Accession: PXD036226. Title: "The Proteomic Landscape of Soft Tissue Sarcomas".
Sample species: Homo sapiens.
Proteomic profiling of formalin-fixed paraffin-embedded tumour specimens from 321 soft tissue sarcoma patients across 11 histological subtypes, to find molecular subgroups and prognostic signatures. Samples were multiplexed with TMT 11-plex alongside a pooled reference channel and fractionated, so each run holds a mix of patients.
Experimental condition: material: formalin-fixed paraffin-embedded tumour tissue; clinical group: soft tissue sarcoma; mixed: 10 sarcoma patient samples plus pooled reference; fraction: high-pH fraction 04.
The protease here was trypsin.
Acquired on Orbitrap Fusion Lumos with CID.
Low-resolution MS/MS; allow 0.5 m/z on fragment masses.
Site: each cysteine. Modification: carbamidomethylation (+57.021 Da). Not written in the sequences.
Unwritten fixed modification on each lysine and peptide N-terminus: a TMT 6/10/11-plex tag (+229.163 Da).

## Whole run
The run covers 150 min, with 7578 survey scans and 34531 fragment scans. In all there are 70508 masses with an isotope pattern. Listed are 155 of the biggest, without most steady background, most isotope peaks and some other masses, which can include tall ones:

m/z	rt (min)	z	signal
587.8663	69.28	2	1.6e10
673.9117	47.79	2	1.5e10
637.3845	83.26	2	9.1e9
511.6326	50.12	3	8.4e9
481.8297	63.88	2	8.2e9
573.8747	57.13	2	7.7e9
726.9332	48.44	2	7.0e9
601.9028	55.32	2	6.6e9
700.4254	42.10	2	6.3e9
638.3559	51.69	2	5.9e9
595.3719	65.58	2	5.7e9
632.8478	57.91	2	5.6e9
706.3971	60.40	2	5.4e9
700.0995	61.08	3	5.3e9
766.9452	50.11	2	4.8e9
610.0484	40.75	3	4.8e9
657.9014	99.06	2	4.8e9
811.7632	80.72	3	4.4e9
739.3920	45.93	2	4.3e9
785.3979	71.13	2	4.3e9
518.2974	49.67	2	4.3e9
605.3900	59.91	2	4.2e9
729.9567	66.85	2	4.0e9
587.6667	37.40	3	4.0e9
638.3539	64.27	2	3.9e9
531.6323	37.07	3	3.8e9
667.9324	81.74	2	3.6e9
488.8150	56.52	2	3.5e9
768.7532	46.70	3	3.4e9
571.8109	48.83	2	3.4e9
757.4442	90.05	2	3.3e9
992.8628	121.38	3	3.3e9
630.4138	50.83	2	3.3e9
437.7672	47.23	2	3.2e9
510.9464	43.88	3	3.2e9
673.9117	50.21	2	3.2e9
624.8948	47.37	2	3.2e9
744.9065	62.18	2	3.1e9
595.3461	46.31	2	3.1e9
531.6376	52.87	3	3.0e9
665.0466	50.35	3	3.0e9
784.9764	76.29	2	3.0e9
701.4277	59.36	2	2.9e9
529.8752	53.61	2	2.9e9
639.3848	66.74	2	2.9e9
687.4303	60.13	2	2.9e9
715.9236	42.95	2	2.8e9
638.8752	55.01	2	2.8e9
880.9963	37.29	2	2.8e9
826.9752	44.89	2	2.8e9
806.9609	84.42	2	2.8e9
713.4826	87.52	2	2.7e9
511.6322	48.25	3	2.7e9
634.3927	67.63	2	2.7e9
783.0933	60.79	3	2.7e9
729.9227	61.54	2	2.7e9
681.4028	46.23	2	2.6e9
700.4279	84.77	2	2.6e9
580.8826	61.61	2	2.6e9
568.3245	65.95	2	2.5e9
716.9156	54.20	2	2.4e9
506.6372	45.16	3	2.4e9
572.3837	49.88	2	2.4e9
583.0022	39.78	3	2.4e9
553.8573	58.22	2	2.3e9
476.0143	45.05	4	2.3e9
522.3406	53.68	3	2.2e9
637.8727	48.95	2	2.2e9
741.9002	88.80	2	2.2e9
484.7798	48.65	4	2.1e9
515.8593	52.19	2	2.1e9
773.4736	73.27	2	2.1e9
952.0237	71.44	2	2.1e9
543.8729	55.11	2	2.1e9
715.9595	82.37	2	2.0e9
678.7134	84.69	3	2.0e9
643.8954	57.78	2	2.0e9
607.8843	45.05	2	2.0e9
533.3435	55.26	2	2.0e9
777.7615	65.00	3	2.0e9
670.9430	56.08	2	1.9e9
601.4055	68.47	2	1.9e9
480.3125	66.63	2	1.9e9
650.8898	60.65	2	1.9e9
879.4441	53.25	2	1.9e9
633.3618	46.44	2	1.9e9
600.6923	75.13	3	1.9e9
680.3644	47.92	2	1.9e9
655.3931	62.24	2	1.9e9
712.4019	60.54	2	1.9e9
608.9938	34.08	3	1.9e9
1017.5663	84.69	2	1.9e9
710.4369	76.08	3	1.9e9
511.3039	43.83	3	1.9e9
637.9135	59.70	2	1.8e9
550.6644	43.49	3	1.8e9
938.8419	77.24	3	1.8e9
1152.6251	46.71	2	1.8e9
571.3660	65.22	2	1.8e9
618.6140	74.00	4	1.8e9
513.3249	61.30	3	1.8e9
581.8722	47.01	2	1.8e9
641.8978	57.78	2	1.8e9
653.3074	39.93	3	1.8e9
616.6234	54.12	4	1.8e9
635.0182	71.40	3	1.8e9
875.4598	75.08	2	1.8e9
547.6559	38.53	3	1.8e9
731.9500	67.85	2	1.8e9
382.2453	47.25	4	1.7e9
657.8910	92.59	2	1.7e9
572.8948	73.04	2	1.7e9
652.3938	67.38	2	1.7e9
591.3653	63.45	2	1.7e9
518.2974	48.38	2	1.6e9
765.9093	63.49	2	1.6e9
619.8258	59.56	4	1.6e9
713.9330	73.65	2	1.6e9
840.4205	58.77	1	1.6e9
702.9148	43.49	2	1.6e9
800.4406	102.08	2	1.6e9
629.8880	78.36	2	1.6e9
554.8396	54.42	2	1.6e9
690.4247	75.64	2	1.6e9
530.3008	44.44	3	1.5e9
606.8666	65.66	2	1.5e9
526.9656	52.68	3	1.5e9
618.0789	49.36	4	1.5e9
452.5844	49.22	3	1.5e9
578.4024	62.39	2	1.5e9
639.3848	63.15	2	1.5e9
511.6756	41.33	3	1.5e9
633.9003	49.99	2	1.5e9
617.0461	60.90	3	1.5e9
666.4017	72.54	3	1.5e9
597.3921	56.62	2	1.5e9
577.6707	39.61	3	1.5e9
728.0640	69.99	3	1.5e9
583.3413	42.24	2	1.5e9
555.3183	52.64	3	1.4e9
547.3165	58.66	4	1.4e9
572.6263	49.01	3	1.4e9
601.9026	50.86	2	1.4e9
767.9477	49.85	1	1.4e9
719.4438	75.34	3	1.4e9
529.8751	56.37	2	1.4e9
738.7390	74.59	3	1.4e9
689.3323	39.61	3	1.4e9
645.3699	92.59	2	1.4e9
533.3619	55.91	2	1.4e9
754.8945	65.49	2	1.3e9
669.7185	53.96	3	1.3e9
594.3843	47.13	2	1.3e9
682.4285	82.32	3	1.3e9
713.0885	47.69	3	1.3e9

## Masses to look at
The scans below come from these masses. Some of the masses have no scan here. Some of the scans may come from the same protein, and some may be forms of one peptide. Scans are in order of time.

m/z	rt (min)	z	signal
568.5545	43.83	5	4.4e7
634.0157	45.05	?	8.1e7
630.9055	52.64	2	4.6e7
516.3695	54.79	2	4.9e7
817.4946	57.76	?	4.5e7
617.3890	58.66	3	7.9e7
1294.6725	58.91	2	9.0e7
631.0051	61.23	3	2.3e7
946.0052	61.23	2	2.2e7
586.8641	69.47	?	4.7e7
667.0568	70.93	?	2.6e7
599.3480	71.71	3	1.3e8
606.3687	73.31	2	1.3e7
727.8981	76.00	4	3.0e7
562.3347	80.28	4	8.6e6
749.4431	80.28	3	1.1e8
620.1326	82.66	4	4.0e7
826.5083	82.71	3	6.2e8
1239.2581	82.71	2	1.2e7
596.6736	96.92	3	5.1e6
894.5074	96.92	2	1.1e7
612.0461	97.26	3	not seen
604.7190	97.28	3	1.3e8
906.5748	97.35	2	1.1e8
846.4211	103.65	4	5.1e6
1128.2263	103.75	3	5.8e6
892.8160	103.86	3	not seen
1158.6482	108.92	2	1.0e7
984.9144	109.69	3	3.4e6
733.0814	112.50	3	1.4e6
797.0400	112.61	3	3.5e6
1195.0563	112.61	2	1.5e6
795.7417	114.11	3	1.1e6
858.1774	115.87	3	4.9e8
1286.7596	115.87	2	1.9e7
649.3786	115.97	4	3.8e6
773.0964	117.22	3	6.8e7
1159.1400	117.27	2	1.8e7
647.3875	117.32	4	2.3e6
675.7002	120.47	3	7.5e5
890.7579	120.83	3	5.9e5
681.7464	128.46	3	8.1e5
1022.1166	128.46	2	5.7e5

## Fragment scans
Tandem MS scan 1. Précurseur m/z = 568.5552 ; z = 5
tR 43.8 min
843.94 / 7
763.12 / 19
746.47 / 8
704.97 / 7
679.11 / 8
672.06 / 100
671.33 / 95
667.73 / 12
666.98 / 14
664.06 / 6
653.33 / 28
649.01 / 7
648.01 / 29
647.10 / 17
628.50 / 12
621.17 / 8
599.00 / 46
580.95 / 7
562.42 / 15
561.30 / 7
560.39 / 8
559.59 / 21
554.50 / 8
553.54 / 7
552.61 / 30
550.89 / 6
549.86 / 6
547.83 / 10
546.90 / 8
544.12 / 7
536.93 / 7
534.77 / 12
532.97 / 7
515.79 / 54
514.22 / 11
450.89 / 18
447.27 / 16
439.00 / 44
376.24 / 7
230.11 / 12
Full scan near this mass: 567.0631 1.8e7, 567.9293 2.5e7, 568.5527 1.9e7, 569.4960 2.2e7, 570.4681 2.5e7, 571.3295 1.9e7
Annotated peaks:
* 376.24 = y1
* 447.27 = y2
* 450.89 = b4^2+
* 515.79 = y9^3+
* 534.77 = b6^2+
* 562.42 = y3
* 647.10 = y13^3+
* 648.01 = b8^2+
Sequence: VTIKPAPETE(+14.02)KRPQDAK
P(correct): 40%
Alternatives: VTIKPAPETEKR(+14.02)PQDAK (30%); VTIKPAPE(+14.02)TEKRPQDAK (10%); VTIKPAPETEKRPQD(+14.02)AK (5%)

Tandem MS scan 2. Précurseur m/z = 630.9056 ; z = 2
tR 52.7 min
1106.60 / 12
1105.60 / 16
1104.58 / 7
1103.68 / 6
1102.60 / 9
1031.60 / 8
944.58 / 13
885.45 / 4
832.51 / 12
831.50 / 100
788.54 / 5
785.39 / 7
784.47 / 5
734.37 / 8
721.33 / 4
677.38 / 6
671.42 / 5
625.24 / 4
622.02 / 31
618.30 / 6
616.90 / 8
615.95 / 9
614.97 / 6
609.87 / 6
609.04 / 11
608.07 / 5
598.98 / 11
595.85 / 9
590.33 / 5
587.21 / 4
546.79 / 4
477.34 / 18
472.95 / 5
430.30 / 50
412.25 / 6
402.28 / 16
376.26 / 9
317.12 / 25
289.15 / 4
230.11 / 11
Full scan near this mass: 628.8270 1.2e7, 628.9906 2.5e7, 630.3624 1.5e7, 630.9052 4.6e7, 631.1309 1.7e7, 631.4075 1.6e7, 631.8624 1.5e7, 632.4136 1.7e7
Annotated peaks:
* 289.15 = a1
* 317.12 = b1
* 376.26 = y1
* 402.28 = a2
* 412.25 = b2-H2O
* 430.30 = b2
* 472.95 = y7^2+
* 477.34 = y2
* 590.33 = y3
* 622.02 = p-H2O^2+
* 671.42 = b5
* 677.38 = y4
* 734.37 = y5
* 784.47 = b6
* 831.50 = y6
* 832.51 = y6 M+1
* 885.45 = b7
* 944.58 = y7
Sequence: SLPGSITK
P(correct): 99%
Alternatives: nothing close

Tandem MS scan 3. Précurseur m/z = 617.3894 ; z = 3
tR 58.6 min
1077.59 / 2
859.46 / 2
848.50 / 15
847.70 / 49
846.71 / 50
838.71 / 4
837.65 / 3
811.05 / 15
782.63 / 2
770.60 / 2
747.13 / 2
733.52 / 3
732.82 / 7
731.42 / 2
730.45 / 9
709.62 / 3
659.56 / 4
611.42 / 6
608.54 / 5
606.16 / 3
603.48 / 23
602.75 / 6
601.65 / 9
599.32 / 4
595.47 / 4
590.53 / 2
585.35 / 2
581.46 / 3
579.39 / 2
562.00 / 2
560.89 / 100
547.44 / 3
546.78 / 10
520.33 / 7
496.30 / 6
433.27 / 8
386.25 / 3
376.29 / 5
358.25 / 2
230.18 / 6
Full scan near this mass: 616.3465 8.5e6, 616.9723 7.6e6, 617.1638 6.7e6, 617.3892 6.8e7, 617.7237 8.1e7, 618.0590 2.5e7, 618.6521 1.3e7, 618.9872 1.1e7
Annotated peaks:
* 376.29 = y1
* 386.25 = b2
* 433.27 = y2
* 496.30 = b5^2+
* 520.33 = y3
* 560.89 = b6^2+
* 599.32 = y4-H2O
* 659.56 = y8^2+
* 709.62 = b9^2+
* 730.45 = y5
* 731.42 = y5 M+1
* 782.63 = y10^2+
* 859.46 = y6
Sequence: GVFTKELPSGK
P(correct): 99%
Alternatives: nothing close

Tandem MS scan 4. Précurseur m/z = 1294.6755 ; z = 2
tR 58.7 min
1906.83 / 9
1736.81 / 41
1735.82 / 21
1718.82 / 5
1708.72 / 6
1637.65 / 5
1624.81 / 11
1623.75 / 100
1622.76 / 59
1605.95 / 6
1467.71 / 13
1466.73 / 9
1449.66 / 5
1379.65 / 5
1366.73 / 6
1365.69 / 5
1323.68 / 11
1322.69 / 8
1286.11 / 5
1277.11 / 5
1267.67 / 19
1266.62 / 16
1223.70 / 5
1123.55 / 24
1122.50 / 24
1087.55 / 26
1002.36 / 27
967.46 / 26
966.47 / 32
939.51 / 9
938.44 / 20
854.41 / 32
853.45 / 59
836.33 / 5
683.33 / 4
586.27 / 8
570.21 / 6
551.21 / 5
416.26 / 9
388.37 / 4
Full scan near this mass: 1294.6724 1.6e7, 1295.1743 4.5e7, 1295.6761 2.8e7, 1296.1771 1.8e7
Annotated peaks:
* 388.37 = a2
* 416.26 = y4 or b2
* 570.21 = y6
* 586.27 = b4
* 853.45 = y9
* 854.41 = y9 M+1
* 938.44 = a8
* 966.47 = b8
* 1002.36 = y22^2+
* 1087.55 = y24^2+
* 1122.50 = y12
* 1223.70 = b11
* 1266.62 = y14
* 1322.69 = b12
* 1365.69 = y15
* 1379.65 = b13
* 1449.66 = b14-NH3
* 1466.73 = b14
* 1622.76 = y18
* 1735.82 = b17 or y19
Sequence: GEP(+15.99)GPP(+15.99)GLP(+15.99)GSVGSP(+15.99)GVP(+15.99)GIGPP(+15.99)GAR
P(correct): 30%
Alternatives: nothing close

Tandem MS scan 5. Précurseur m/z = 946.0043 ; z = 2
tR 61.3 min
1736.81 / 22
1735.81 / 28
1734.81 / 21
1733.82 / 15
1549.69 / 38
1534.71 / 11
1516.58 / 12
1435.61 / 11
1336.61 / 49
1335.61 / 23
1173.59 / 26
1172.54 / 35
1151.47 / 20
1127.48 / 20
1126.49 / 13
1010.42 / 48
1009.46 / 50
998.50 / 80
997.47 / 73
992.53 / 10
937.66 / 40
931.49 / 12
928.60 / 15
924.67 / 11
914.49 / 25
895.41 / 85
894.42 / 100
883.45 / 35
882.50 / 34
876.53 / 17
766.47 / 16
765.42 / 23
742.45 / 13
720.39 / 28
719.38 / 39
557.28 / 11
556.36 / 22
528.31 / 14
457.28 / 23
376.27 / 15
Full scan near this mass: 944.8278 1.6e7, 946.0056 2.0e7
Annotated peaks:
* 376.27 = y1
* 457.28 = b2
* 528.31 = a3
* 556.36 = b3
* 557.28 = b3 M+1
* 719.38 = b4
* 765.42 = y5
* 876.53 = y6-H2O
* 882.50 = b5
* 894.42 = y6
* 992.53 = y7-NH3
* 997.47 = b6
* 1009.46 = y7
* 1126.49 = b7
* 1172.54 = y8
* 1173.59 = y8 M+1
* 1335.61 = y9
Sequence: INVYYN(+0.98)ESSSQK
P(correct): 99%
Alternatives: nothing close

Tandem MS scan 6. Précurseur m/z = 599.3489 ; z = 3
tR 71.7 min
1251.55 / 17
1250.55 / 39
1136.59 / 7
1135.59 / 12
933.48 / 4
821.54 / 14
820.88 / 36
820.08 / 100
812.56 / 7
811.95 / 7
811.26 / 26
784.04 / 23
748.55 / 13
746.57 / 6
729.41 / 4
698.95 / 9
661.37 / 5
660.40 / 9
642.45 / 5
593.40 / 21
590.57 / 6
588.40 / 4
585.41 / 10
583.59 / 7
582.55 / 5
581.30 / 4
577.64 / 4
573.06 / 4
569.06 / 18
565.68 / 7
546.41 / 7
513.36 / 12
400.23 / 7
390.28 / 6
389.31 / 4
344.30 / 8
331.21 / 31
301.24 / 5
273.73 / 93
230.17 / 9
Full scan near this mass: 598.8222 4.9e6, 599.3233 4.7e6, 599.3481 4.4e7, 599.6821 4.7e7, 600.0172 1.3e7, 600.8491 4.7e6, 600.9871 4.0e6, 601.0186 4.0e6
Annotated peaks:
* 273.73 = y2^2+
* 301.24 = b1
* 331.21 = y3^2+
* 400.23 = b2
* 513.36 = b3
* 546.41 = y2
* 569.06 = y7^2+
* 593.40 = p-H2O^3+
* 660.40 = b4
* 698.95 = y9^2+
* 748.55 = y10^2+
* 933.48 = b6
* 1135.59 = b8
* 1250.55 = b9
* 1251.55 = b9 M+1
Sequence: AVLFCLSDDKR(+14.02)
P(correct): 70%
Alternatives: AVLFCLSDD(+14.02)KR (20%)

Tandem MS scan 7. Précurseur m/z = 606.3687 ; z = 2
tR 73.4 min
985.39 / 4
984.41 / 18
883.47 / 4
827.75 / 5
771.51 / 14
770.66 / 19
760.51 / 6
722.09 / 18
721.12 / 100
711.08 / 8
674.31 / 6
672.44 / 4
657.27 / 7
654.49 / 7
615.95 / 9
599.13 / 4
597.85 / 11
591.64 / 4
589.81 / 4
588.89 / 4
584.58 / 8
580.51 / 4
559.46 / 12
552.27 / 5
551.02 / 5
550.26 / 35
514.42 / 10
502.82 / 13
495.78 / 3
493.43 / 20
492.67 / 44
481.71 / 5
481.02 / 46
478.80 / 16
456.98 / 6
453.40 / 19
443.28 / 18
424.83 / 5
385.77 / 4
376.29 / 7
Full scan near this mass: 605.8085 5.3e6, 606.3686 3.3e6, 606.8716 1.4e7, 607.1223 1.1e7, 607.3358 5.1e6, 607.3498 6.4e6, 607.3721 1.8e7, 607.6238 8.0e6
Annotated peaks: no ion series assigned
Sequence: not identified

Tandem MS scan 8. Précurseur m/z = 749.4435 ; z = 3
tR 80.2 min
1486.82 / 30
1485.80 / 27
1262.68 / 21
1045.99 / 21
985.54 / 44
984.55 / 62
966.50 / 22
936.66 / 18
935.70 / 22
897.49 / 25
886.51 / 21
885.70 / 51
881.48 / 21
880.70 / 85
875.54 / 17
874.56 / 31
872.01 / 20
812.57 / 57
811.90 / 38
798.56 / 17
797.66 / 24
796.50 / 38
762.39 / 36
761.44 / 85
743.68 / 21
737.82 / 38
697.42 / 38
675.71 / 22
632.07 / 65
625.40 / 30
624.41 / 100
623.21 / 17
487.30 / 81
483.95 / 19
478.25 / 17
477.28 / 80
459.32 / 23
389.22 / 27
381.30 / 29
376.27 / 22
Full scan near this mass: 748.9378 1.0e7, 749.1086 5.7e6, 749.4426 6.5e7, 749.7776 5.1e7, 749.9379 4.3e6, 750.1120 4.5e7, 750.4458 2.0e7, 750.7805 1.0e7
Annotated peaks:
* 376.27 = y1
* 381.30 = y4^2+
* 459.32 = a3 or y2-H2O
* 477.28 = y2
* 478.25 = y2 M+1
* 483.95 = b8-H2O^2+
* 487.30 = b3
* 624.41 = y3
* 625.40 = y3 M+1
* 632.07 = y8^2+
* 675.71 = y9^2+
* 697.42 = b5
* 761.44 = y4
* 762.39 = y4 M+1
* 796.50 = b6
* 797.66 = b6 M+1
* 811.90 = b13^2+
* 874.56 = y5
* 875.54 = y5 M+1
* 880.70 = y13^2+
* 885.70 = b14^2+
* 897.49 = b7
* 966.50 = b8-H2O
* 984.55 = b8
* 985.54 = b8 M+1
* 1262.68 = y8
* 1485.80 = b12
* 1486.82 = b12 M+1
Sequence: SGIPIVTSPYQIHFTK
P(correct): 99%
Alternatives: nothing close

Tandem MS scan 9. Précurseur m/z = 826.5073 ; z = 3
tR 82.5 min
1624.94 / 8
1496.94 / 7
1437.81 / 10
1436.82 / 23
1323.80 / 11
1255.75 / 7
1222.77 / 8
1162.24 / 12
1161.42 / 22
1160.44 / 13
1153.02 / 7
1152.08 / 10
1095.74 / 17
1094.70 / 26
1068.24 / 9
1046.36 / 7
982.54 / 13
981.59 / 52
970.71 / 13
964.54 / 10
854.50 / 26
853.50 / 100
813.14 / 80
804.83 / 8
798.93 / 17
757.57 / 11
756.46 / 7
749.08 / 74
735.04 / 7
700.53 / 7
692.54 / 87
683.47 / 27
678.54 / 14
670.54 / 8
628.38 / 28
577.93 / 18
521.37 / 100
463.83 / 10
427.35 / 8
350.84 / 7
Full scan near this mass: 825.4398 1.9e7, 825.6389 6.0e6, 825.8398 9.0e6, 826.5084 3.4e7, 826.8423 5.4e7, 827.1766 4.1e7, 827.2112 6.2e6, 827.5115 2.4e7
Annotated peaks:
* 350.84 = b2^2+
* 427.35 = y7^2+
* 463.83 = b4^2+
* 521.37 = b5^2+
* 577.93 = b6^2+
* 628.38 = y5
* 683.47 = b2-NH3 or b8-H2O^2+
* 692.54 = b8^2+
* 700.53 = b2
* 749.08 = b9^2+
* 756.46 = y6
* 813.14 = b10^2+
* 853.50 = y7
* 854.50 = y7 M+1
* 964.54 = y8-NH3
* 981.59 = y8
* 982.54 = y8 M+1
* 1046.36 = b14^2+
* 1068.24 = y16^2+
* 1094.70 = y9
* 1152.08 = b16^2+
* 1222.77 = y10
* 1255.75 = b7
* 1323.80 = y11
* 1436.82 = y12
* 1437.81 = y12 M+1
* 1496.94 = b9
* 1624.94 = b10
Sequence: LKPEDITQIQPQQLVLR
P(correct): 99%
Alternatives: nothing close

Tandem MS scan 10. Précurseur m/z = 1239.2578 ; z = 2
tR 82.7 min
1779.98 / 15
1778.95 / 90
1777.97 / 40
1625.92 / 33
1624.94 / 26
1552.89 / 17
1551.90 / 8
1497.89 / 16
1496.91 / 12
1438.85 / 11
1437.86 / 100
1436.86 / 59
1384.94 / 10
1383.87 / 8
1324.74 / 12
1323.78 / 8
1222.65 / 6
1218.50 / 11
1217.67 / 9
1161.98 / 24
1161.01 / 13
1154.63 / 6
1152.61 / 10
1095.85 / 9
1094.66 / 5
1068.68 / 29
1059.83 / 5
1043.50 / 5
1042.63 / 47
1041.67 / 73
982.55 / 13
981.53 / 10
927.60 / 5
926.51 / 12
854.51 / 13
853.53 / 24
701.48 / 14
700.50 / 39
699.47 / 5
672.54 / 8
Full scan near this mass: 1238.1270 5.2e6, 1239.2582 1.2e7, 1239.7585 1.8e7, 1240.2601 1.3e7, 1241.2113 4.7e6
The same neutral mass as scan 9, in a different charge state and at about the same time. Recurring here: scan 9's b9, b10, y7, y8, y9, y10, y11 and y12.
Annotated peaks:
* 672.54 = a2
* 700.50 = b2
* 701.48 = b2 M+1
* 853.53 = y7
* 854.51 = y7 M+1
* 926.51 = b4
* 927.60 = b4 M+1
* 981.53 = y8
* 1041.67 = b5
* 1042.63 = b5 M+1
* 1094.66 = y9
* 1095.85 = b15^2+
* 1154.63 = b6
* 1222.65 = y10
* 1323.78 = y11
* 1383.87 = b8
* 1436.86 = y12
* 1496.91 = b9
* 1551.90 = y13
* 1624.94 = b10
* 1777.97 = y15
Sequence: LKPEDITQIQPQQLVLR
P(correct): 99%
Alternatives: nothing close

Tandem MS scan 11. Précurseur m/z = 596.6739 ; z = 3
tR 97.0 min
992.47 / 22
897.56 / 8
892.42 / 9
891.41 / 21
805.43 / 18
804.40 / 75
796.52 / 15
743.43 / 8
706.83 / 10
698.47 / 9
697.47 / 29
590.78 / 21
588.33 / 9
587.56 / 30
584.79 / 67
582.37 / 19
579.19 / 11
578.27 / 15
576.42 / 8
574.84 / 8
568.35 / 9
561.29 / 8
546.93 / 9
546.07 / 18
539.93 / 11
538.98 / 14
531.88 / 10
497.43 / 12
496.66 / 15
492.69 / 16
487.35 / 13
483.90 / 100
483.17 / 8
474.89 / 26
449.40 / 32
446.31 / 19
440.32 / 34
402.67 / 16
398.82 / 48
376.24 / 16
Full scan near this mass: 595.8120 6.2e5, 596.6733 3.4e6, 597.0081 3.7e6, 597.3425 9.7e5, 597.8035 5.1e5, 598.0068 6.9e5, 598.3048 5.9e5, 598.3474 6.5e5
Compared with scan 8, the neutral mass is about 458.31 Da lighter. Shared peaks include scan 8's b3, b5, b6 and b7. Moved by the same mass, divided by the ion's charge: scan 8's y8 to 804.40 (y6 here), y8^2+ to 402.67 (y6^2+ here), y9^2+ to 446.31 (y7^2+ here).
Annotated peaks:
* 398.82 = b6^2+
* 402.67 = y6^2+
* 440.32 = b7-H2O^2+
* 446.31 = y7^2+
* 449.40 = b7^2+
* 483.90 = b8-H2O^2+
* 487.35 = b3
* 496.66 = y8^2+
* 590.78 = p-H2O^3+
* 697.47 = b5
* 698.47 = b5 M+1
* 743.43 = b12^2+
* 796.52 = b6
* 804.40 = y6
* 805.43 = y6 M+1
* 891.41 = y7
* 892.42 = y7 M+1
* 897.56 = b7
* 992.47 = y8
Sequence: SGIPIVTSPYQIHF
P(correct): 90%
Alternatives: nothing close

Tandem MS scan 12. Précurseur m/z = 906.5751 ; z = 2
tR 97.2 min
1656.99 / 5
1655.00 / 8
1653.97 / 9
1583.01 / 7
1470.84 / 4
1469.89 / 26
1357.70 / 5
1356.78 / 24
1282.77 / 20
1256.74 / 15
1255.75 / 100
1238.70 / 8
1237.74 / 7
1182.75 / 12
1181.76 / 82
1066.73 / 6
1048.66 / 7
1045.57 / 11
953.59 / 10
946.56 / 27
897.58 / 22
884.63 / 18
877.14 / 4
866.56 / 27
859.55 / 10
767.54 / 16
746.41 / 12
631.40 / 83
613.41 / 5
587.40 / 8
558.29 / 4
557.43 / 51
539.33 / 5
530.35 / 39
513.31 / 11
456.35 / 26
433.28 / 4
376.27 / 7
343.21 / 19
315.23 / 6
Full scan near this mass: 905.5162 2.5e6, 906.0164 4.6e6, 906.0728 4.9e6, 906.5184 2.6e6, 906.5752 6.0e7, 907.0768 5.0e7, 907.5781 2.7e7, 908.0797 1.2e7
Annotated peaks:
* 315.23 = a1
* 343.21 = b1
* 376.27 = y1
* 433.28 = y2
* 456.35 = b2
* 513.31 = y3-NH3
* 530.35 = y3
* 539.33 = b3-H2O
* 557.43 = b3
* 558.29 = b3 M+1
* 613.41 = y4-H2O
* 631.40 = y4
* 746.41 = y5
* 767.54 = b5
* 859.55 = y6
* 866.56 = b6
* 897.58 = p-H2O^2+
* 946.56 = y7
* 953.59 = b7
* 1045.57 = y8
* 1048.66 = b8-H2O
* 1066.73 = b8
* 1181.76 = b9
* 1182.75 = b9 M+1
* 1237.74 = y10-H2O
* 1238.70 = y10-NH3
* 1255.75 = y10
* 1256.74 = y10 M+1
* 1282.77 = b10
* 1356.78 = y11
* 1357.70 = y11 M+1
* 1469.89 = y12
* 1470.84 = y12 M+1
Sequence: ILTPLVSLDTPGK
P(correct): 99%
Alternatives: nothing close

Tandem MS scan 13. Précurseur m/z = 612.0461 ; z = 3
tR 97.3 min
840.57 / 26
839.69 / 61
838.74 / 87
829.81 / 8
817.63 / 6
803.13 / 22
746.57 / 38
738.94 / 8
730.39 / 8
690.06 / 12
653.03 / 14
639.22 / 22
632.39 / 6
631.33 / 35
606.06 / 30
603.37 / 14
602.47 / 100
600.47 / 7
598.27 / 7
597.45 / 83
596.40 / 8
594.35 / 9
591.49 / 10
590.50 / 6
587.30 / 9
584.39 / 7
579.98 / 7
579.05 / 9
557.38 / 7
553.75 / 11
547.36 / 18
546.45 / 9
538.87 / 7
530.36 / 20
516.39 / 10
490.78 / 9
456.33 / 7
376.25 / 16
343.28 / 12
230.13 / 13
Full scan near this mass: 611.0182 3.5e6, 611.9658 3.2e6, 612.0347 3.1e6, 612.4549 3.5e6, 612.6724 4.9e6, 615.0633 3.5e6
Relative to scan 12, the neutral mass is about 21.98 Da heavier. Recurring here: scan 12's b1, b2, b3, y1, y3 and y4.
Annotated peaks:
* 343.28 = b1
* 376.25 = y1
* 456.33 = b2
* 530.36 = y3
* 557.38 = b3
* 602.47 = b9^2+
* 606.06 = p-H2O^3+
* 631.33 = y4
* 632.39 = y4 M+1
* 639.22 = y10^2+
* 653.03 = b10^2+
* 690.06 = y11^2+
* 746.57 = y12^2+
Sequence: ILTPLVSLDTPGK + a sodium ion in place of a proton (+21.982 Da) (site open)
P(correct): 90%
Alternatives: nothing close

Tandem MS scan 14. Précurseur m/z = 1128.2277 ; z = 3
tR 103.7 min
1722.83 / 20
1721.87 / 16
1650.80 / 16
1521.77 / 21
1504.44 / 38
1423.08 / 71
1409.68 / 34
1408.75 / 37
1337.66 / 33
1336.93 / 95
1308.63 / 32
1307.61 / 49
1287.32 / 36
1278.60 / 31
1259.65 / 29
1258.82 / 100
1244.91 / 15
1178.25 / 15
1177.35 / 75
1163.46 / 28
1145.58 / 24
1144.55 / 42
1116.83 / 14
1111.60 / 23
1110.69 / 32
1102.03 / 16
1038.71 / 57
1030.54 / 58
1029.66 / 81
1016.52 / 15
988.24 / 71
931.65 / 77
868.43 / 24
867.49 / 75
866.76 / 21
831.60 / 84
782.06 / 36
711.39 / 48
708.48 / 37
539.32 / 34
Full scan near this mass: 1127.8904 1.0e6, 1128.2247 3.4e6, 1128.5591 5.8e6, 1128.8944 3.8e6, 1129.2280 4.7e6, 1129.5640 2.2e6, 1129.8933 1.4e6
Annotated peaks:
* 539.32 = y2
* 708.48 = b11^2+
* 711.39 = y4
* 782.06 = b12^2+
* 831.60 = b13^2+
* 866.76 = b14^2+
* 867.49 = y6
* 868.43 = y6 M+1
* 931.65 = b15^2+
* 988.24 = b16^2+
* 1029.66 = b17-H2O^2+
* 1038.71 = b17^2+
* 1102.03 = y17-NH3^2+ or y17-H2O^2+
* 1110.69 = y17^2+
* 1144.55 = y8
* 1163.46 = b9
* 1177.35 = b19^2+
* 1258.82 = b20^2+
* 1278.60 = b10
* 1287.32 = b21^2+
* 1307.61 = y9
* 1308.63 = y9 M+1
* 1336.93 = b22^2+
* 1408.75 = y10
* 1409.68 = y10 M+1
* 1423.08 = b24^2+
* 1504.44 = b25^2+
* 1521.77 = y11
* 1650.80 = y12
* 1721.87 = y13
* 1722.83 = y13 M+1
Sequence: TMVGFGPEDDHFVAELTYNYGVGDYK
P(correct): 99%
Alternatives: nothing close

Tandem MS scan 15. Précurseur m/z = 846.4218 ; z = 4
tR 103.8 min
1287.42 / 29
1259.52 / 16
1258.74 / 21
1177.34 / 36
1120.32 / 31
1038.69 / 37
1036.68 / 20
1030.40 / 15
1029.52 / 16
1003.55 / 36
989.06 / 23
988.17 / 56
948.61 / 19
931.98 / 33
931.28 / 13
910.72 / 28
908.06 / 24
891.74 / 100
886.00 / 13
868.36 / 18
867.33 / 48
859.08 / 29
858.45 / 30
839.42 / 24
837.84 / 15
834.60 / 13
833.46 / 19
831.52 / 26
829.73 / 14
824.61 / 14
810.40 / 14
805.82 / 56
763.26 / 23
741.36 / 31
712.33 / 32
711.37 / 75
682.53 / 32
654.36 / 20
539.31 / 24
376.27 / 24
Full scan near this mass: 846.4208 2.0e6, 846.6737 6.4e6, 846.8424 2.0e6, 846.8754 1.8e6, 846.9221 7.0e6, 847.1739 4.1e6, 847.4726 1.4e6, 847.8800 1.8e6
The same neutral mass as scan 14, at another charge and at about the same time. Recurring here: scan 14's b16^2+, b17^2+, b19^2+, b20^2+, b21^2+, y2, y4 and y6.
Annotated peaks:
* 376.27 = y1
* 539.31 = y2
* 654.36 = y3
* 711.37 = y4
* 712.33 = y4 M+1
* 810.40 = y5
* 831.52 = b13^2+
* 867.33 = y6
* 868.36 = y6 M+1
* 931.28 = b15^2+
* 988.17 = b16^2+
* 1029.52 = b17-H2O^2+
* 1038.69 = b17^2+
* 1120.32 = b18^2+
* 1177.34 = b19^2+
* 1258.74 = b20^2+
* 1287.42 = b21^2+
Sequence: TMVGFGPEDDHFVAELTYNYGVGDYK
P(correct): 99%
Alternatives: nothing close

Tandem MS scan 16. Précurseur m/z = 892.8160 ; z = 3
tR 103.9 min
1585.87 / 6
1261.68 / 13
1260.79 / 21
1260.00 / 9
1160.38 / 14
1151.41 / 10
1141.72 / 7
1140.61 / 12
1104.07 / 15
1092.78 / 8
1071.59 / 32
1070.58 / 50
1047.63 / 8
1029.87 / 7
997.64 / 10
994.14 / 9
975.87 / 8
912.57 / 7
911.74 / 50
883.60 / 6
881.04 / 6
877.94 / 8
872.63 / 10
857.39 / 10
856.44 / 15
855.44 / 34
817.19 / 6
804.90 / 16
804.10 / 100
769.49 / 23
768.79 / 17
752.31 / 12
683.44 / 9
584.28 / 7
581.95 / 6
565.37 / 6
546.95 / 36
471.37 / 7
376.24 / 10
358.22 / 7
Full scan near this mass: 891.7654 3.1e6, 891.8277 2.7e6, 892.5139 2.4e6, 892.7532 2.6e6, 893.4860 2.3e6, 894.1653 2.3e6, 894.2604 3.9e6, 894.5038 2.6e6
Annotated peaks:
* 376.24 = y1
* 471.37 = b2
* 584.28 = b3
* 683.44 = b4
* 768.79 = y11^2+
* 804.10 = b13^2+
* 855.44 = b6
* 856.44 = b6 M+1
* 911.74 = y14^2+
* 997.64 = y16^2+ or a8
* 1070.58 = y7
* 1071.59 = y7 M+1
* 1092.78 = b18-H2O^2+
* 1140.61 = b9
* 1141.72 = b9 M+1
* 1160.38 = y19^2+
Sequence: QILVGDIGDTVEDPYTSFVK with a sodium ion in place of a proton (+21.982 Da); the site is not settled
P(correct): 40%
Alternatives: nothing close

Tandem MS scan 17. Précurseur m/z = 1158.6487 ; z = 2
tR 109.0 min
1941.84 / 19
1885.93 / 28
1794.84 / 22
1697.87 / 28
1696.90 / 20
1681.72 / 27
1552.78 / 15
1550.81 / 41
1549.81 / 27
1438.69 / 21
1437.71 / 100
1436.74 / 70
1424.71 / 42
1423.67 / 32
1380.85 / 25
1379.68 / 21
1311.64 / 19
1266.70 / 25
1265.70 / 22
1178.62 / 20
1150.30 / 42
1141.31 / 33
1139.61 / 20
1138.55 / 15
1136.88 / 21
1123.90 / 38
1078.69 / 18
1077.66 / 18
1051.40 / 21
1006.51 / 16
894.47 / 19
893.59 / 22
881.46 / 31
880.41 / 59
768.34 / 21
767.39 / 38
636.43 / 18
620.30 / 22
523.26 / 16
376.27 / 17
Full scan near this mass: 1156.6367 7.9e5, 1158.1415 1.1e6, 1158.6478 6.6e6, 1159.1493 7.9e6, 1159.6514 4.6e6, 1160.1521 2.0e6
Annotated peaks:
* 376.27 = y1
* 523.26 = y2
* 620.30 = b4
* 636.43 = y3
* 767.39 = b5
* 768.34 = b5 M+1
* 880.41 = b6
* 881.46 = b6 M+1
* 893.59 = y5
* 1006.51 = y6
* 1051.40 = b8
* 1077.66 = y7
* 1138.55 = b9
* 1178.62 = y8
* 1265.70 = y9
* 1379.68 = y10
* 1423.67 = b12
* 1436.74 = y11
* 1549.81 = y12
* 1696.90 = y13
Sequence: MSATFIGNSTAIQELFK
P(correct): 65%
Alternatives: MASTFIGNSTAIQELFK (15%); M(+15.99)AATFIGNSTAIQELFK (10%)

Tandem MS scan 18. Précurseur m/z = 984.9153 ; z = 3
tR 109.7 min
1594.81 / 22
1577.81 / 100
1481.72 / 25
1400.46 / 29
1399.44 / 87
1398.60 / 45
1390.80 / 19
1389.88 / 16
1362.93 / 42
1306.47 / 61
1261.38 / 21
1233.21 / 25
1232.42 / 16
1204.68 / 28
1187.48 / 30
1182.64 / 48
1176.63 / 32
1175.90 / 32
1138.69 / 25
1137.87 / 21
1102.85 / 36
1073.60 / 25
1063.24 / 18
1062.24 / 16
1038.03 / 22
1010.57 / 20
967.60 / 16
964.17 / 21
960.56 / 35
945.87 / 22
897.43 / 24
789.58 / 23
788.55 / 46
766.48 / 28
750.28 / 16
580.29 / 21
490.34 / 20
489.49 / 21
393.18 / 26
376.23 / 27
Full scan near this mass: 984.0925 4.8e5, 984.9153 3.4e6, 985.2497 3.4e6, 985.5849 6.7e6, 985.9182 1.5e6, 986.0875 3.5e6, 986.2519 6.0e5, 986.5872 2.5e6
Annotated peaks:
* 376.23 = y1
* 580.29 = y3
* 750.28 = y5
* 945.87 = b13^2+ or y13-H2O^2+
* 1038.03 = b15^2+
* 1062.24 = y15^2+
* 1137.87 = b17^2+
* 1175.90 = y18^2+
* 1187.48 = b18^2+
* 1232.42 = y19^2+
* 1389.88 = b11
Sequence: LFIGGLNTETNE(+14.02)KALEAVFGK
P(correct): 45%
Alternatives: LFIGGLNTE(+14.02)TNEKALEAVFGK (40%)

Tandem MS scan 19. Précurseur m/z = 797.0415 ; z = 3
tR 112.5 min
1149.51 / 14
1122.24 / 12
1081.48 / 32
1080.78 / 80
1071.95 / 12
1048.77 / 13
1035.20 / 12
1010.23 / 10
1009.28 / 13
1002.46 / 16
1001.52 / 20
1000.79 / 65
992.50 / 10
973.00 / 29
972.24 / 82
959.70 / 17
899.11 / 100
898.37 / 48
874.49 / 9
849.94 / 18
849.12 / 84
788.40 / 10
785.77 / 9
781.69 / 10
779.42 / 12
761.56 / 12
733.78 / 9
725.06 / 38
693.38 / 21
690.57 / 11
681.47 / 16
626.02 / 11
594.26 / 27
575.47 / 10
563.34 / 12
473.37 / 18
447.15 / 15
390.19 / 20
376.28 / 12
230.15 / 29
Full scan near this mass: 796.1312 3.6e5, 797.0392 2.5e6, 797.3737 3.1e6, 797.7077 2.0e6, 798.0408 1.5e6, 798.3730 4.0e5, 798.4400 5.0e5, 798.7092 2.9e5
Annotated peaks:
* 230.15 = y2
* 390.19 = y3
* 447.15 = y4
* 575.47 = b8^2+
* 594.26 = y5
* 626.02 = b9^2+
* 681.47 = b10-H2O^2+
* 690.57 = b10^2+
* 693.38 = y6
* 725.06 = b11-H2O^2+
* 733.78 = b11^2+
* 849.12 = b13^2+
* 874.49 = b5
* 898.37 = b14^2+
* 972.24 = b15^2+
* 992.50 = y9-H2O
* 1000.79 = b16^2+
* 1080.78 = b17^2+
* 1149.51 = b8
Sequence: QCQDLGAFTESMVVFGCPN
P(correct): 90%
Alternatives: nothing close

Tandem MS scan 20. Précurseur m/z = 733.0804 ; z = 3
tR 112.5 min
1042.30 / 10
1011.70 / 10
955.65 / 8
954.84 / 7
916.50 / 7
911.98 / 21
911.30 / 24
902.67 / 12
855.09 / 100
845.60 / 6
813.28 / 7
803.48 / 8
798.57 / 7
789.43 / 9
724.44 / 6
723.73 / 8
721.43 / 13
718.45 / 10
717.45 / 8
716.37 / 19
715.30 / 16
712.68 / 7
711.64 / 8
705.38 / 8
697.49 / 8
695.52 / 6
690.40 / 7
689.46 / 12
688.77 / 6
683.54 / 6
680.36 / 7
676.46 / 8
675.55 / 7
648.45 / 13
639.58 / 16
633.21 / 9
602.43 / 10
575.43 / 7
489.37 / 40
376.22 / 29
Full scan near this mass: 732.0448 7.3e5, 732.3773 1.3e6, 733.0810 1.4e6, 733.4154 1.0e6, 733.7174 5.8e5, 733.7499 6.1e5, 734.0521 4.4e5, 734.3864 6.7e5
Annotated peaks:
* 376.22 = y1
* 489.37 = y2
* 602.43 = y3
* 639.58 = b10-H2O^2+
* 648.45 = b10^2+
* 716.37 = y4
* 717.45 = y4 M+1
* 724.44 = y10-H2O^2+
* 789.43 = b12-H2O^2+
* 798.57 = b12^2+
* 803.48 = b6
* 813.28 = y11^2+
* 855.09 = b13^2+
* 902.67 = y5 or b14-H2O^2+
* 911.30 = b14^2+
* 916.50 = b7
Sequence: TGAICAIDYTWNLLK
P(correct): 99%
Alternatives: nothing close

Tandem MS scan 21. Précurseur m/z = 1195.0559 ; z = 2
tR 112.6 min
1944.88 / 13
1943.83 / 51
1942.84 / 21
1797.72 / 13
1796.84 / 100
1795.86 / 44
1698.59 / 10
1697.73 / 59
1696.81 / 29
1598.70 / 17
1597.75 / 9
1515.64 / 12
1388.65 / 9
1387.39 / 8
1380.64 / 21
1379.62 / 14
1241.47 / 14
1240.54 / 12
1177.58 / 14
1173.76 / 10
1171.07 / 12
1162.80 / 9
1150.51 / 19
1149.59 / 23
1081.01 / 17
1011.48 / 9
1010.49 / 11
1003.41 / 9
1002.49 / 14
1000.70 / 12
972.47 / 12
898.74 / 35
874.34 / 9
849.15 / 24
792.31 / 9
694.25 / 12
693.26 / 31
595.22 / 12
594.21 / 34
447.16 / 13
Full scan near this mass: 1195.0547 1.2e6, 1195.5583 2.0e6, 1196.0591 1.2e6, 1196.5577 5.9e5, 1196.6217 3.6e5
The same neutral mass as scan 19, in a different charge state and at about the same time. Shared peaks include that scan's b5, b8, y4, y5 and y6.
Annotated peaks:
* 447.16 = y4
* 594.21 = y5
* 595.22 = y5 M+1
* 693.26 = y6
* 694.25 = y6 M+1
* 792.31 = y7
* 874.34 = b5
* 1002.49 = b7
* 1003.41 = b7 M+1
* 1010.49 = y9
* 1149.59 = b8
* 1150.51 = b8 M+1
* 1240.54 = y11
* 1379.62 = b10
* 1515.64 = y14
* 1597.75 = b12
* 1696.81 = b13
* 1795.86 = b14
* 1942.84 = b15
Sequence: QCQDLGAFTESMVVFGCPN
P(correct): 90%
Alternatives: nothing close

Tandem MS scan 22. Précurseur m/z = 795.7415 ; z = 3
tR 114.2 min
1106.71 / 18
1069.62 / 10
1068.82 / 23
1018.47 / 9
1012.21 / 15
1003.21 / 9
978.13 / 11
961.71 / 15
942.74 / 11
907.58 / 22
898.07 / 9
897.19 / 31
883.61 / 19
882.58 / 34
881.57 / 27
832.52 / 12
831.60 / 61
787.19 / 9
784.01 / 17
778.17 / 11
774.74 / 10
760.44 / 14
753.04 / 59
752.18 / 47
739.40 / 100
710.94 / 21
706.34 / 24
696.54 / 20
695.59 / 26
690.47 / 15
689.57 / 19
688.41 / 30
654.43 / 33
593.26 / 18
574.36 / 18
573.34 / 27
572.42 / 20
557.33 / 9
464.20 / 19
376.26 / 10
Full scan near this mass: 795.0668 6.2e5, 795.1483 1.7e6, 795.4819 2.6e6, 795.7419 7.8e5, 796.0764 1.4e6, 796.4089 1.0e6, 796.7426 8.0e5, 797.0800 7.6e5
Annotated peaks:
* 464.20 = y4
* 557.33 = b3
* 593.26 = y5
* 688.41 = b4
* 706.34 = y6
* 831.60 = b13-H2O^2+
* 897.19 = b14^2+
* 961.71 = b15^2+
* 1003.21 = b16-H2O^2+
* 1012.21 = b16^2+ or y18-H2O^2+
Sequence: DIVMPTYDLTDSVLETMGR
P(correct): 90%
Alternatives: nothing close

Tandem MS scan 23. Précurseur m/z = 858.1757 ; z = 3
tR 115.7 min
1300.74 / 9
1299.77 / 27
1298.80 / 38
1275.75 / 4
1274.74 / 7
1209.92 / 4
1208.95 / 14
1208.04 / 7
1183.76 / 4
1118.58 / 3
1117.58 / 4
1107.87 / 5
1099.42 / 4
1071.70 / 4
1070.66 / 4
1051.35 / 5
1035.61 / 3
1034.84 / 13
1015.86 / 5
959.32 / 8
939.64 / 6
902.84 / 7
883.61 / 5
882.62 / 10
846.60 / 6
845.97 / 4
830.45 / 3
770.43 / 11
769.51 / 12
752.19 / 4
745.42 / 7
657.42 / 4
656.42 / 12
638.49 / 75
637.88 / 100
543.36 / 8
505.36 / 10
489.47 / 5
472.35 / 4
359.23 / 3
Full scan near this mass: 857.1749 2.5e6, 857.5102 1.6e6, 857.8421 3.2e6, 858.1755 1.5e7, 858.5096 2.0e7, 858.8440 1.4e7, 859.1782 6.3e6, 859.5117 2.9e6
Annotated peaks:
* 472.35 = b2
* 489.47 = y4^2+
* 505.36 = y2
* 543.36 = b3
* 637.88 = y7^2+
* 656.42 = b4
* 657.42 = b4 M+1
* 752.19 = y9^2+
* 769.51 = b5
* 845.97 = y11^2+
* 882.62 = b6
* 883.61 = b6 M+1
* 939.64 = b7
* 959.32 = y13^2+
* 1015.86 = y14^2+
* 1034.84 = b15^2+
* 1051.35 = y15^2+
* 1070.66 = b8
* 1107.87 = y16^2+
* 1183.76 = b9
* 1274.74 = y7
* 1275.75 = y7 M+1
* 1298.80 = b10
* 1299.77 = b10 M+1
Sequence: ELAILLGMLDPAEKDEK
P(correct): 99%
Alternatives: nothing close

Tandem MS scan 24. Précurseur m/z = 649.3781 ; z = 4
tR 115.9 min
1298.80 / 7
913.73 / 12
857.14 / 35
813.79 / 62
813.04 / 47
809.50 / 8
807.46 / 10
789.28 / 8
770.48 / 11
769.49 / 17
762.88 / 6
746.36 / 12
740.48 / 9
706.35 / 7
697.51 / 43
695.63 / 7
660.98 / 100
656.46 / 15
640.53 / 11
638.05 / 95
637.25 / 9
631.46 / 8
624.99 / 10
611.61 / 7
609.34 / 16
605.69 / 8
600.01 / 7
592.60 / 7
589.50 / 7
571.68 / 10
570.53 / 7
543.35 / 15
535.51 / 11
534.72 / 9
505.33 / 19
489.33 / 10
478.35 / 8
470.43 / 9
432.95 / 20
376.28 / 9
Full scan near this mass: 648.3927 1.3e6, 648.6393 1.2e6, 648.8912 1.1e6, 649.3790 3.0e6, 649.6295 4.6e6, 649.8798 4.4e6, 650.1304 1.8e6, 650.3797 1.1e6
Annotated peaks: no ion series assigned
Sequence: no peptide assigned

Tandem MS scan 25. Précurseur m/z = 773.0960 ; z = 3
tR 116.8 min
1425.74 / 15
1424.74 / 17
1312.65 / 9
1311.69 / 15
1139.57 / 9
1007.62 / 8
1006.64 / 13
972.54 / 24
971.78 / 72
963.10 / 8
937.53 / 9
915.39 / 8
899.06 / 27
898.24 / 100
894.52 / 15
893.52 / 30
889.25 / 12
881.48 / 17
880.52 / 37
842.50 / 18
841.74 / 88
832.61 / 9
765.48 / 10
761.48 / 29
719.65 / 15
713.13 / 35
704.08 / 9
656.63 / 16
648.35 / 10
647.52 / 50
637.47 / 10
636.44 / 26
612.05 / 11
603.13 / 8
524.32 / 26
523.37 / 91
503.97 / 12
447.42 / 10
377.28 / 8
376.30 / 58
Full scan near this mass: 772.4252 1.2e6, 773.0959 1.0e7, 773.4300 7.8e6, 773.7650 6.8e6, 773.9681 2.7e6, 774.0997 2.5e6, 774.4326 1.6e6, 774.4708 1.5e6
Annotated peaks:
* 376.30 = y1
* 377.28 = y1 M+1
* 447.42 = y5^2+
* 503.97 = y6^2+
* 523.37 = y2
* 524.32 = y2 M+1
* 612.05 = b10-H2O^2+
* 636.44 = y3
* 637.47 = y3 M+1
* 647.52 = b11-H2O^2+
* 656.63 = b11^2+
* 704.08 = b12-H2O^2+
* 713.13 = b12^2+
* 719.65 = y11^2+
* 765.48 = y4
* 832.61 = b14-H2O^2+
* 841.74 = b14^2+
* 880.52 = b6
* 881.48 = b6 M+1
* 889.25 = b15-H2O^2+
* 893.52 = y5
* 894.52 = y5 M+1
* 898.24 = b15^2+
* 937.53 = b7
* 971.78 = b16^2+
* 1006.64 = y6
* 1007.62 = y6 M+1
* 1139.57 = b9
* 1311.69 = b11
* 1312.65 = b11 M+1
* 1424.74 = b12
* 1425.74 = b12 M+1
Sequence: MASTFIGN(+0.98)STAIQELFK
P(correct): 95%
Alternatives: nothing close

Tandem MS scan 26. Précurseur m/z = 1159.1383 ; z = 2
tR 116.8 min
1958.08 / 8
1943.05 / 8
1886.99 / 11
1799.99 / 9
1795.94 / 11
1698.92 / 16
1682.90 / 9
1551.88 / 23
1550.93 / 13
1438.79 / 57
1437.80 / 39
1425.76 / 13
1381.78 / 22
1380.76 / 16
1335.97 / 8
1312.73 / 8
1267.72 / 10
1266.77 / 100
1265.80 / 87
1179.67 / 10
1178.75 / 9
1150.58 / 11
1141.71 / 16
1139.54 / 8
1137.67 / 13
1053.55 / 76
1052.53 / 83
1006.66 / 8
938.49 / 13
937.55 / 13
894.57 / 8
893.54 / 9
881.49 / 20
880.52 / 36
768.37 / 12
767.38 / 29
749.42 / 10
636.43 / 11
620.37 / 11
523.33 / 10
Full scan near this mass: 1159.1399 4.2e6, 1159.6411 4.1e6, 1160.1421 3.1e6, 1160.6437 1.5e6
Same neutral mass as scan 25, in a different charge state and at about the same time. The peaks in common include that scan's b6, b7, b9, y2, y3, y5 and y6.
Annotated peaks:
* 523.33 = y2
* 620.37 = b4
* 636.43 = y3
* 749.42 = b5-H2O
* 767.38 = b5
* 768.37 = b5 M+1
* 880.52 = b6
* 881.49 = b6 M+1
* 893.54 = y5
* 937.55 = b7
* 1006.66 = y6
* 1052.53 = b8
* 1139.54 = b9
* 1178.75 = y8
* 1265.80 = y9
* 1380.76 = y10
* 1437.80 = y11
* 1550.93 = y12
Sequence: MASTFIGN(+0.98)STAIQELFK
P(correct): 99%
Alternatives: nothing close

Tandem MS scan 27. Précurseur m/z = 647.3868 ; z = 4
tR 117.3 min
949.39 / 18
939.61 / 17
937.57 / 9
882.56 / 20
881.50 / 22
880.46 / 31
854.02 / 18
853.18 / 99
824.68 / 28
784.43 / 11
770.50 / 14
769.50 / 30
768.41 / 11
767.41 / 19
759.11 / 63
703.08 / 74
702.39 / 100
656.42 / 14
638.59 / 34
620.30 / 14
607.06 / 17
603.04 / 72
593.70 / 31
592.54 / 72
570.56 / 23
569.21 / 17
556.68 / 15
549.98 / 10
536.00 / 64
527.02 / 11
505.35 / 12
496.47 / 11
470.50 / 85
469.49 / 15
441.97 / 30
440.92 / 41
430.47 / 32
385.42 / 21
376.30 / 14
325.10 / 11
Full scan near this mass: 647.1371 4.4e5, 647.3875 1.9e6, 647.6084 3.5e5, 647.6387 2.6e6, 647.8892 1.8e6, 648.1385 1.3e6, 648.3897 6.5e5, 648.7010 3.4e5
Annotated peaks: no ion series assigned
Sequence: none found

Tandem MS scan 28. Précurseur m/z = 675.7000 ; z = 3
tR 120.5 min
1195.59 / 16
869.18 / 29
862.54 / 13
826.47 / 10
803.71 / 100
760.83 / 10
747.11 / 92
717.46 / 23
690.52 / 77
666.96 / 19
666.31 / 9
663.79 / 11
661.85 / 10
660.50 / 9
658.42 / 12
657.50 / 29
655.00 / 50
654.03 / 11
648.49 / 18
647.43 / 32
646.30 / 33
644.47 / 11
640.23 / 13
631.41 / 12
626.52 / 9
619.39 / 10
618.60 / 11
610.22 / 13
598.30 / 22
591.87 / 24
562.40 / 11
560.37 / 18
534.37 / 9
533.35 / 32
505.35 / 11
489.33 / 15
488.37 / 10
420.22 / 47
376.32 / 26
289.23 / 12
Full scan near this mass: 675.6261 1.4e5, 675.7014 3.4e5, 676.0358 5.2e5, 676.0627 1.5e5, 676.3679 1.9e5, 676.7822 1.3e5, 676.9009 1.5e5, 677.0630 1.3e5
Annotated peaks: no ion series assigned
Sequence: no peptide assigned

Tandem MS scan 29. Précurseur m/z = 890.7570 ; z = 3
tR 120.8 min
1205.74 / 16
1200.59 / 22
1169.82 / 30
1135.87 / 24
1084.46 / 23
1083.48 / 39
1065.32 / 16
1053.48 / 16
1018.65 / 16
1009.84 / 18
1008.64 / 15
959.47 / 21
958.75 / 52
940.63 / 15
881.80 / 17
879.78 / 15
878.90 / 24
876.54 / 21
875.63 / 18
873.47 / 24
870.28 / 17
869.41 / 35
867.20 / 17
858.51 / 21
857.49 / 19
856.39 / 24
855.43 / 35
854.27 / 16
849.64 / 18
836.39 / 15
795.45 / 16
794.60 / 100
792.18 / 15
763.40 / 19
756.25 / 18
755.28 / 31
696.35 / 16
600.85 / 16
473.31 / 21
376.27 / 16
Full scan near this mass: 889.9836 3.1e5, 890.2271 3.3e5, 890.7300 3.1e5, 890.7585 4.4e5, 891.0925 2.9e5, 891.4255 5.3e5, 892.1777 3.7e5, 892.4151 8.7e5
Annotated peaks:
* 696.35 = b4
* 755.28 = y6
* 756.25 = y6 M+1
* 794.60 = b11^2+
* 836.39 = y7-H2O
* 854.27 = y7
* 940.63 = b6
* 958.75 = b14^2+
* 1053.48 = b7 or y17^2+
* 1065.32 = y9-H2O
* 1083.48 = y9
* 1084.46 = y9 M+1
* 1169.82 = b17^2+
* 1200.59 = b8
Sequence: FSTMPFLFCNINN(+0.98)VCN(+0.98)FASR
P(correct): 55%
Alternatives: FSTMPFLFCNIN(+0.98)NVCN(+0.98)FASR (25%)

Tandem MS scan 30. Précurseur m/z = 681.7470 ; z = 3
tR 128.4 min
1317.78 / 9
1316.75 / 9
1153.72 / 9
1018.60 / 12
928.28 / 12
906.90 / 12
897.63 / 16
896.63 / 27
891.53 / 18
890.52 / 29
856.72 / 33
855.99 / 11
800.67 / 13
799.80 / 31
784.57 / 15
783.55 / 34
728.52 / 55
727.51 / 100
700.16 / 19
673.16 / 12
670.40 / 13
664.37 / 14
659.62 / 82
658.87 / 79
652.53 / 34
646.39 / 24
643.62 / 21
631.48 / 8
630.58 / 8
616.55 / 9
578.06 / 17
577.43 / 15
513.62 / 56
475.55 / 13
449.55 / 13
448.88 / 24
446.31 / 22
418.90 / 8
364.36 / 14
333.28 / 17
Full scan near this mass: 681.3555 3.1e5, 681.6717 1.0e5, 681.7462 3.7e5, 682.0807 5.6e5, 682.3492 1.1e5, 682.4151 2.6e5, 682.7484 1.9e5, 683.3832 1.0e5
Annotated peaks:
* 333.28 = y3
* 364.36 = y7^2+
* 446.31 = y4
* 448.88 = b6^2+
* 513.62 = b7^2+
* 577.43 = b8^2+
* 652.53 = b4-H2O
* 658.87 = b9^2+
* 670.40 = b4
* 727.51 = y7
* 728.52 = y7 M+1
* 783.55 = b5
* 784.57 = b5 M+1
* 799.80 = b12^2+
* 855.99 = b13^2+
* 890.52 = y8
* 891.53 = y8 M+1
* 896.63 = b6
* 897.63 = b6 M+1
* 906.90 = b14^2+
* 1018.60 = y9
* 1153.72 = b8
* 1316.75 = b9
* 1317.78 = b9 M+1
Sequence: VLDILLEQYPALITGR
P(correct): 99%
Alternatives: nothing close

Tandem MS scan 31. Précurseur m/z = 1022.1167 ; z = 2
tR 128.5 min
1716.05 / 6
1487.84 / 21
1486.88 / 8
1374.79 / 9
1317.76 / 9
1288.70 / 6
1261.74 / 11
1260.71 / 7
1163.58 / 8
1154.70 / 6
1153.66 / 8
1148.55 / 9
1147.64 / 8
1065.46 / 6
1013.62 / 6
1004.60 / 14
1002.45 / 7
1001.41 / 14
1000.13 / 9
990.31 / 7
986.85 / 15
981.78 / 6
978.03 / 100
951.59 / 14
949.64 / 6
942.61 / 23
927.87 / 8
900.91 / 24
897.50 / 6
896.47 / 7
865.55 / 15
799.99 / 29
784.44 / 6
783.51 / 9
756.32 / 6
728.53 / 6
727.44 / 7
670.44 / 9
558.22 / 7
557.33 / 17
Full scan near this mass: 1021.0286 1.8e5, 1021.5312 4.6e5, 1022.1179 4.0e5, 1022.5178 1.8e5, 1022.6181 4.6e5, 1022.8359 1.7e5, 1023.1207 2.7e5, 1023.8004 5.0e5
Same neutral mass as scan 30, at another charge and at about the same time. The peaks in common include scan 30's b4, b5, b6, b8 and y7.
Annotated peaks:
* 557.33 = b3
* 558.22 = b3 M+1
* 670.44 = b4
* 727.44 = y7
* 783.51 = b5
* 896.47 = b6
* 1147.64 = y10
* 1153.66 = b8
* 1154.70 = b8 M+1
* 1260.71 = y11
* 1288.70 = a9
* 1486.88 = y13
Sequence: VLDILLEQYPALITGR
P(correct): 90%
Alternatives: nothing close

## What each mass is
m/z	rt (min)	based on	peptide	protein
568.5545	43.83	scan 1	VTIKPAPETE(+14.02)KRPQDAK (site uncertain)	C3
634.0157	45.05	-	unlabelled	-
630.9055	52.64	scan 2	SLPGSITK	C3
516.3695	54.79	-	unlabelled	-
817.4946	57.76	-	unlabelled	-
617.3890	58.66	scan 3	GVFTKELPSGK	PRDX6
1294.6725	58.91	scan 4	GEP(+15.99)GPP(+15.99)GLP(+15.99)GSVGSP(+15.99)GVP(+15.99)GIGPP(+15.99)GAR (only a guess)	COL4A1, if the peptide is right
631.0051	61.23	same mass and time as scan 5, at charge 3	INVYYN(+0.98)ESSSQK	TUBB6
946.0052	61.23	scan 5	INVYYN(+0.98)ESSSQK	TUBB6
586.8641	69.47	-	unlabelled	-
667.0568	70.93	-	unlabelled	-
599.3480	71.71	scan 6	AVLFCLSDDKR(+14.02) (site uncertain)	CFL2
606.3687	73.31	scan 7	unlabelled	-
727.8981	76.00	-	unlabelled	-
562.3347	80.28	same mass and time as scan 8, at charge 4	SGIPIVTSPYQIHFTK	C3
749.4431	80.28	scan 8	SGIPIVTSPYQIHFTK	C3
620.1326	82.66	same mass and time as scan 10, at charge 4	LKPEDITQIQPQQLVLR	ITGB1
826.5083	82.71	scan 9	LKPEDITQIQPQQLVLR	ITGB1
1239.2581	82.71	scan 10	LKPEDITQIQPQQLVLR	ITGB1
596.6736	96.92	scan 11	SGIPIVTSPYQIHF	C3
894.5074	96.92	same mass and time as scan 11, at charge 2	SGIPIVTSPYQIHF	C3
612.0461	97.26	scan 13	ILTPLVSLDTPGK with a sodium ion in place of a proton (+21.982 Da) (unlocalised)	GLOD4
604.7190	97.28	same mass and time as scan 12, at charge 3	ILTPLVSLDTPGK	GLOD4
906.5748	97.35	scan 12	ILTPLVSLDTPGK	GLOD4
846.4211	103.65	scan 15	TMVGFGPEDDHFVAELTYNYGVGDYK	GLOD4
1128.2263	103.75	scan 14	TMVGFGPEDDHFVAELTYNYGVGDYK	GLOD4
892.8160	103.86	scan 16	QILVGDIGDTVEDPYTSFVK plus a sodium ion in place of a proton (+21.982 Da), site not determined (only a guess)	CFL2, if the peptide is right
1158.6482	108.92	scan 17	MSATFIGNSTAIQELFK (uncertain)	TUBB4B (or a close relative), if the peptide is right
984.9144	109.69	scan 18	LFIGGLNTETNE(+14.02)KALEAVFGK (site uncertain)	RBMX
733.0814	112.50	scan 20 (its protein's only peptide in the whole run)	TGAICAIDYTWNLLK	PTPN12 (rests on one peptide)
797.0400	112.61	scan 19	QCQDLGAFTESMVVFGCPN	C3
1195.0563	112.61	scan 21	QCQDLGAFTESMVVFGCPN	C3
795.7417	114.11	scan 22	DIVMPTYDLTDSVLETMGR	POGLUT2
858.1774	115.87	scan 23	ELAILLGMLDPAEKDEK	PRDX6
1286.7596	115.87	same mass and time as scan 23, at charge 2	ELAILLGMLDPAEKDEK	PRDX6
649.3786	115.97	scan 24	unlabelled	-
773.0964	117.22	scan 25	MASTFIGN(+0.98)STAIQELFK	TUBB6
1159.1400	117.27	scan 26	MASTFIGN(+0.98)STAIQELFK	TUBB6
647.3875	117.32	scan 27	unlabelled	-
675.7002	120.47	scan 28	unlabelled	-
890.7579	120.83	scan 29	FSTMPFLFCNINN(+0.98)VCN(+0.98)FASR (site uncertain)	COL4A1
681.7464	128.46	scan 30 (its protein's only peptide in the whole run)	VLDILLEQYPALITGR	TEX10 (rests on one peptide)
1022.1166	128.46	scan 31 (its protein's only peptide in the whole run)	VLDILLEQYPALITGR	TEX10 (rests on one peptide)

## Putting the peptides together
- Scans 1, 2, 8, 11, 19 and 21: 5 peptides of Complement C3 (C3, P01024). These scans cover residues 344-359, 1164-1171, 1365-1381 and 1645-1663 of its 1663 residues.
- Scans 3 and 23: 2 peptides of Peroxiredoxin-6 (PRDX6, P30041). These scans cover residues 109-125 and 205-215 of its 224 residues.
- Scans 5, 25 and 26: 2 peptides of Tubulin beta-6 chain (TUBB6, Q9BUF5). These scans cover residues 47-58 and 363-379 of its 446 residues.
- Scans 12, 13, 14 and 15: 2 peptides of Glyoxalase domain-containing protein 4 (GLOD4, Q9HC38). These scans cover residues 71-96 and 240-252 of its 313 residues.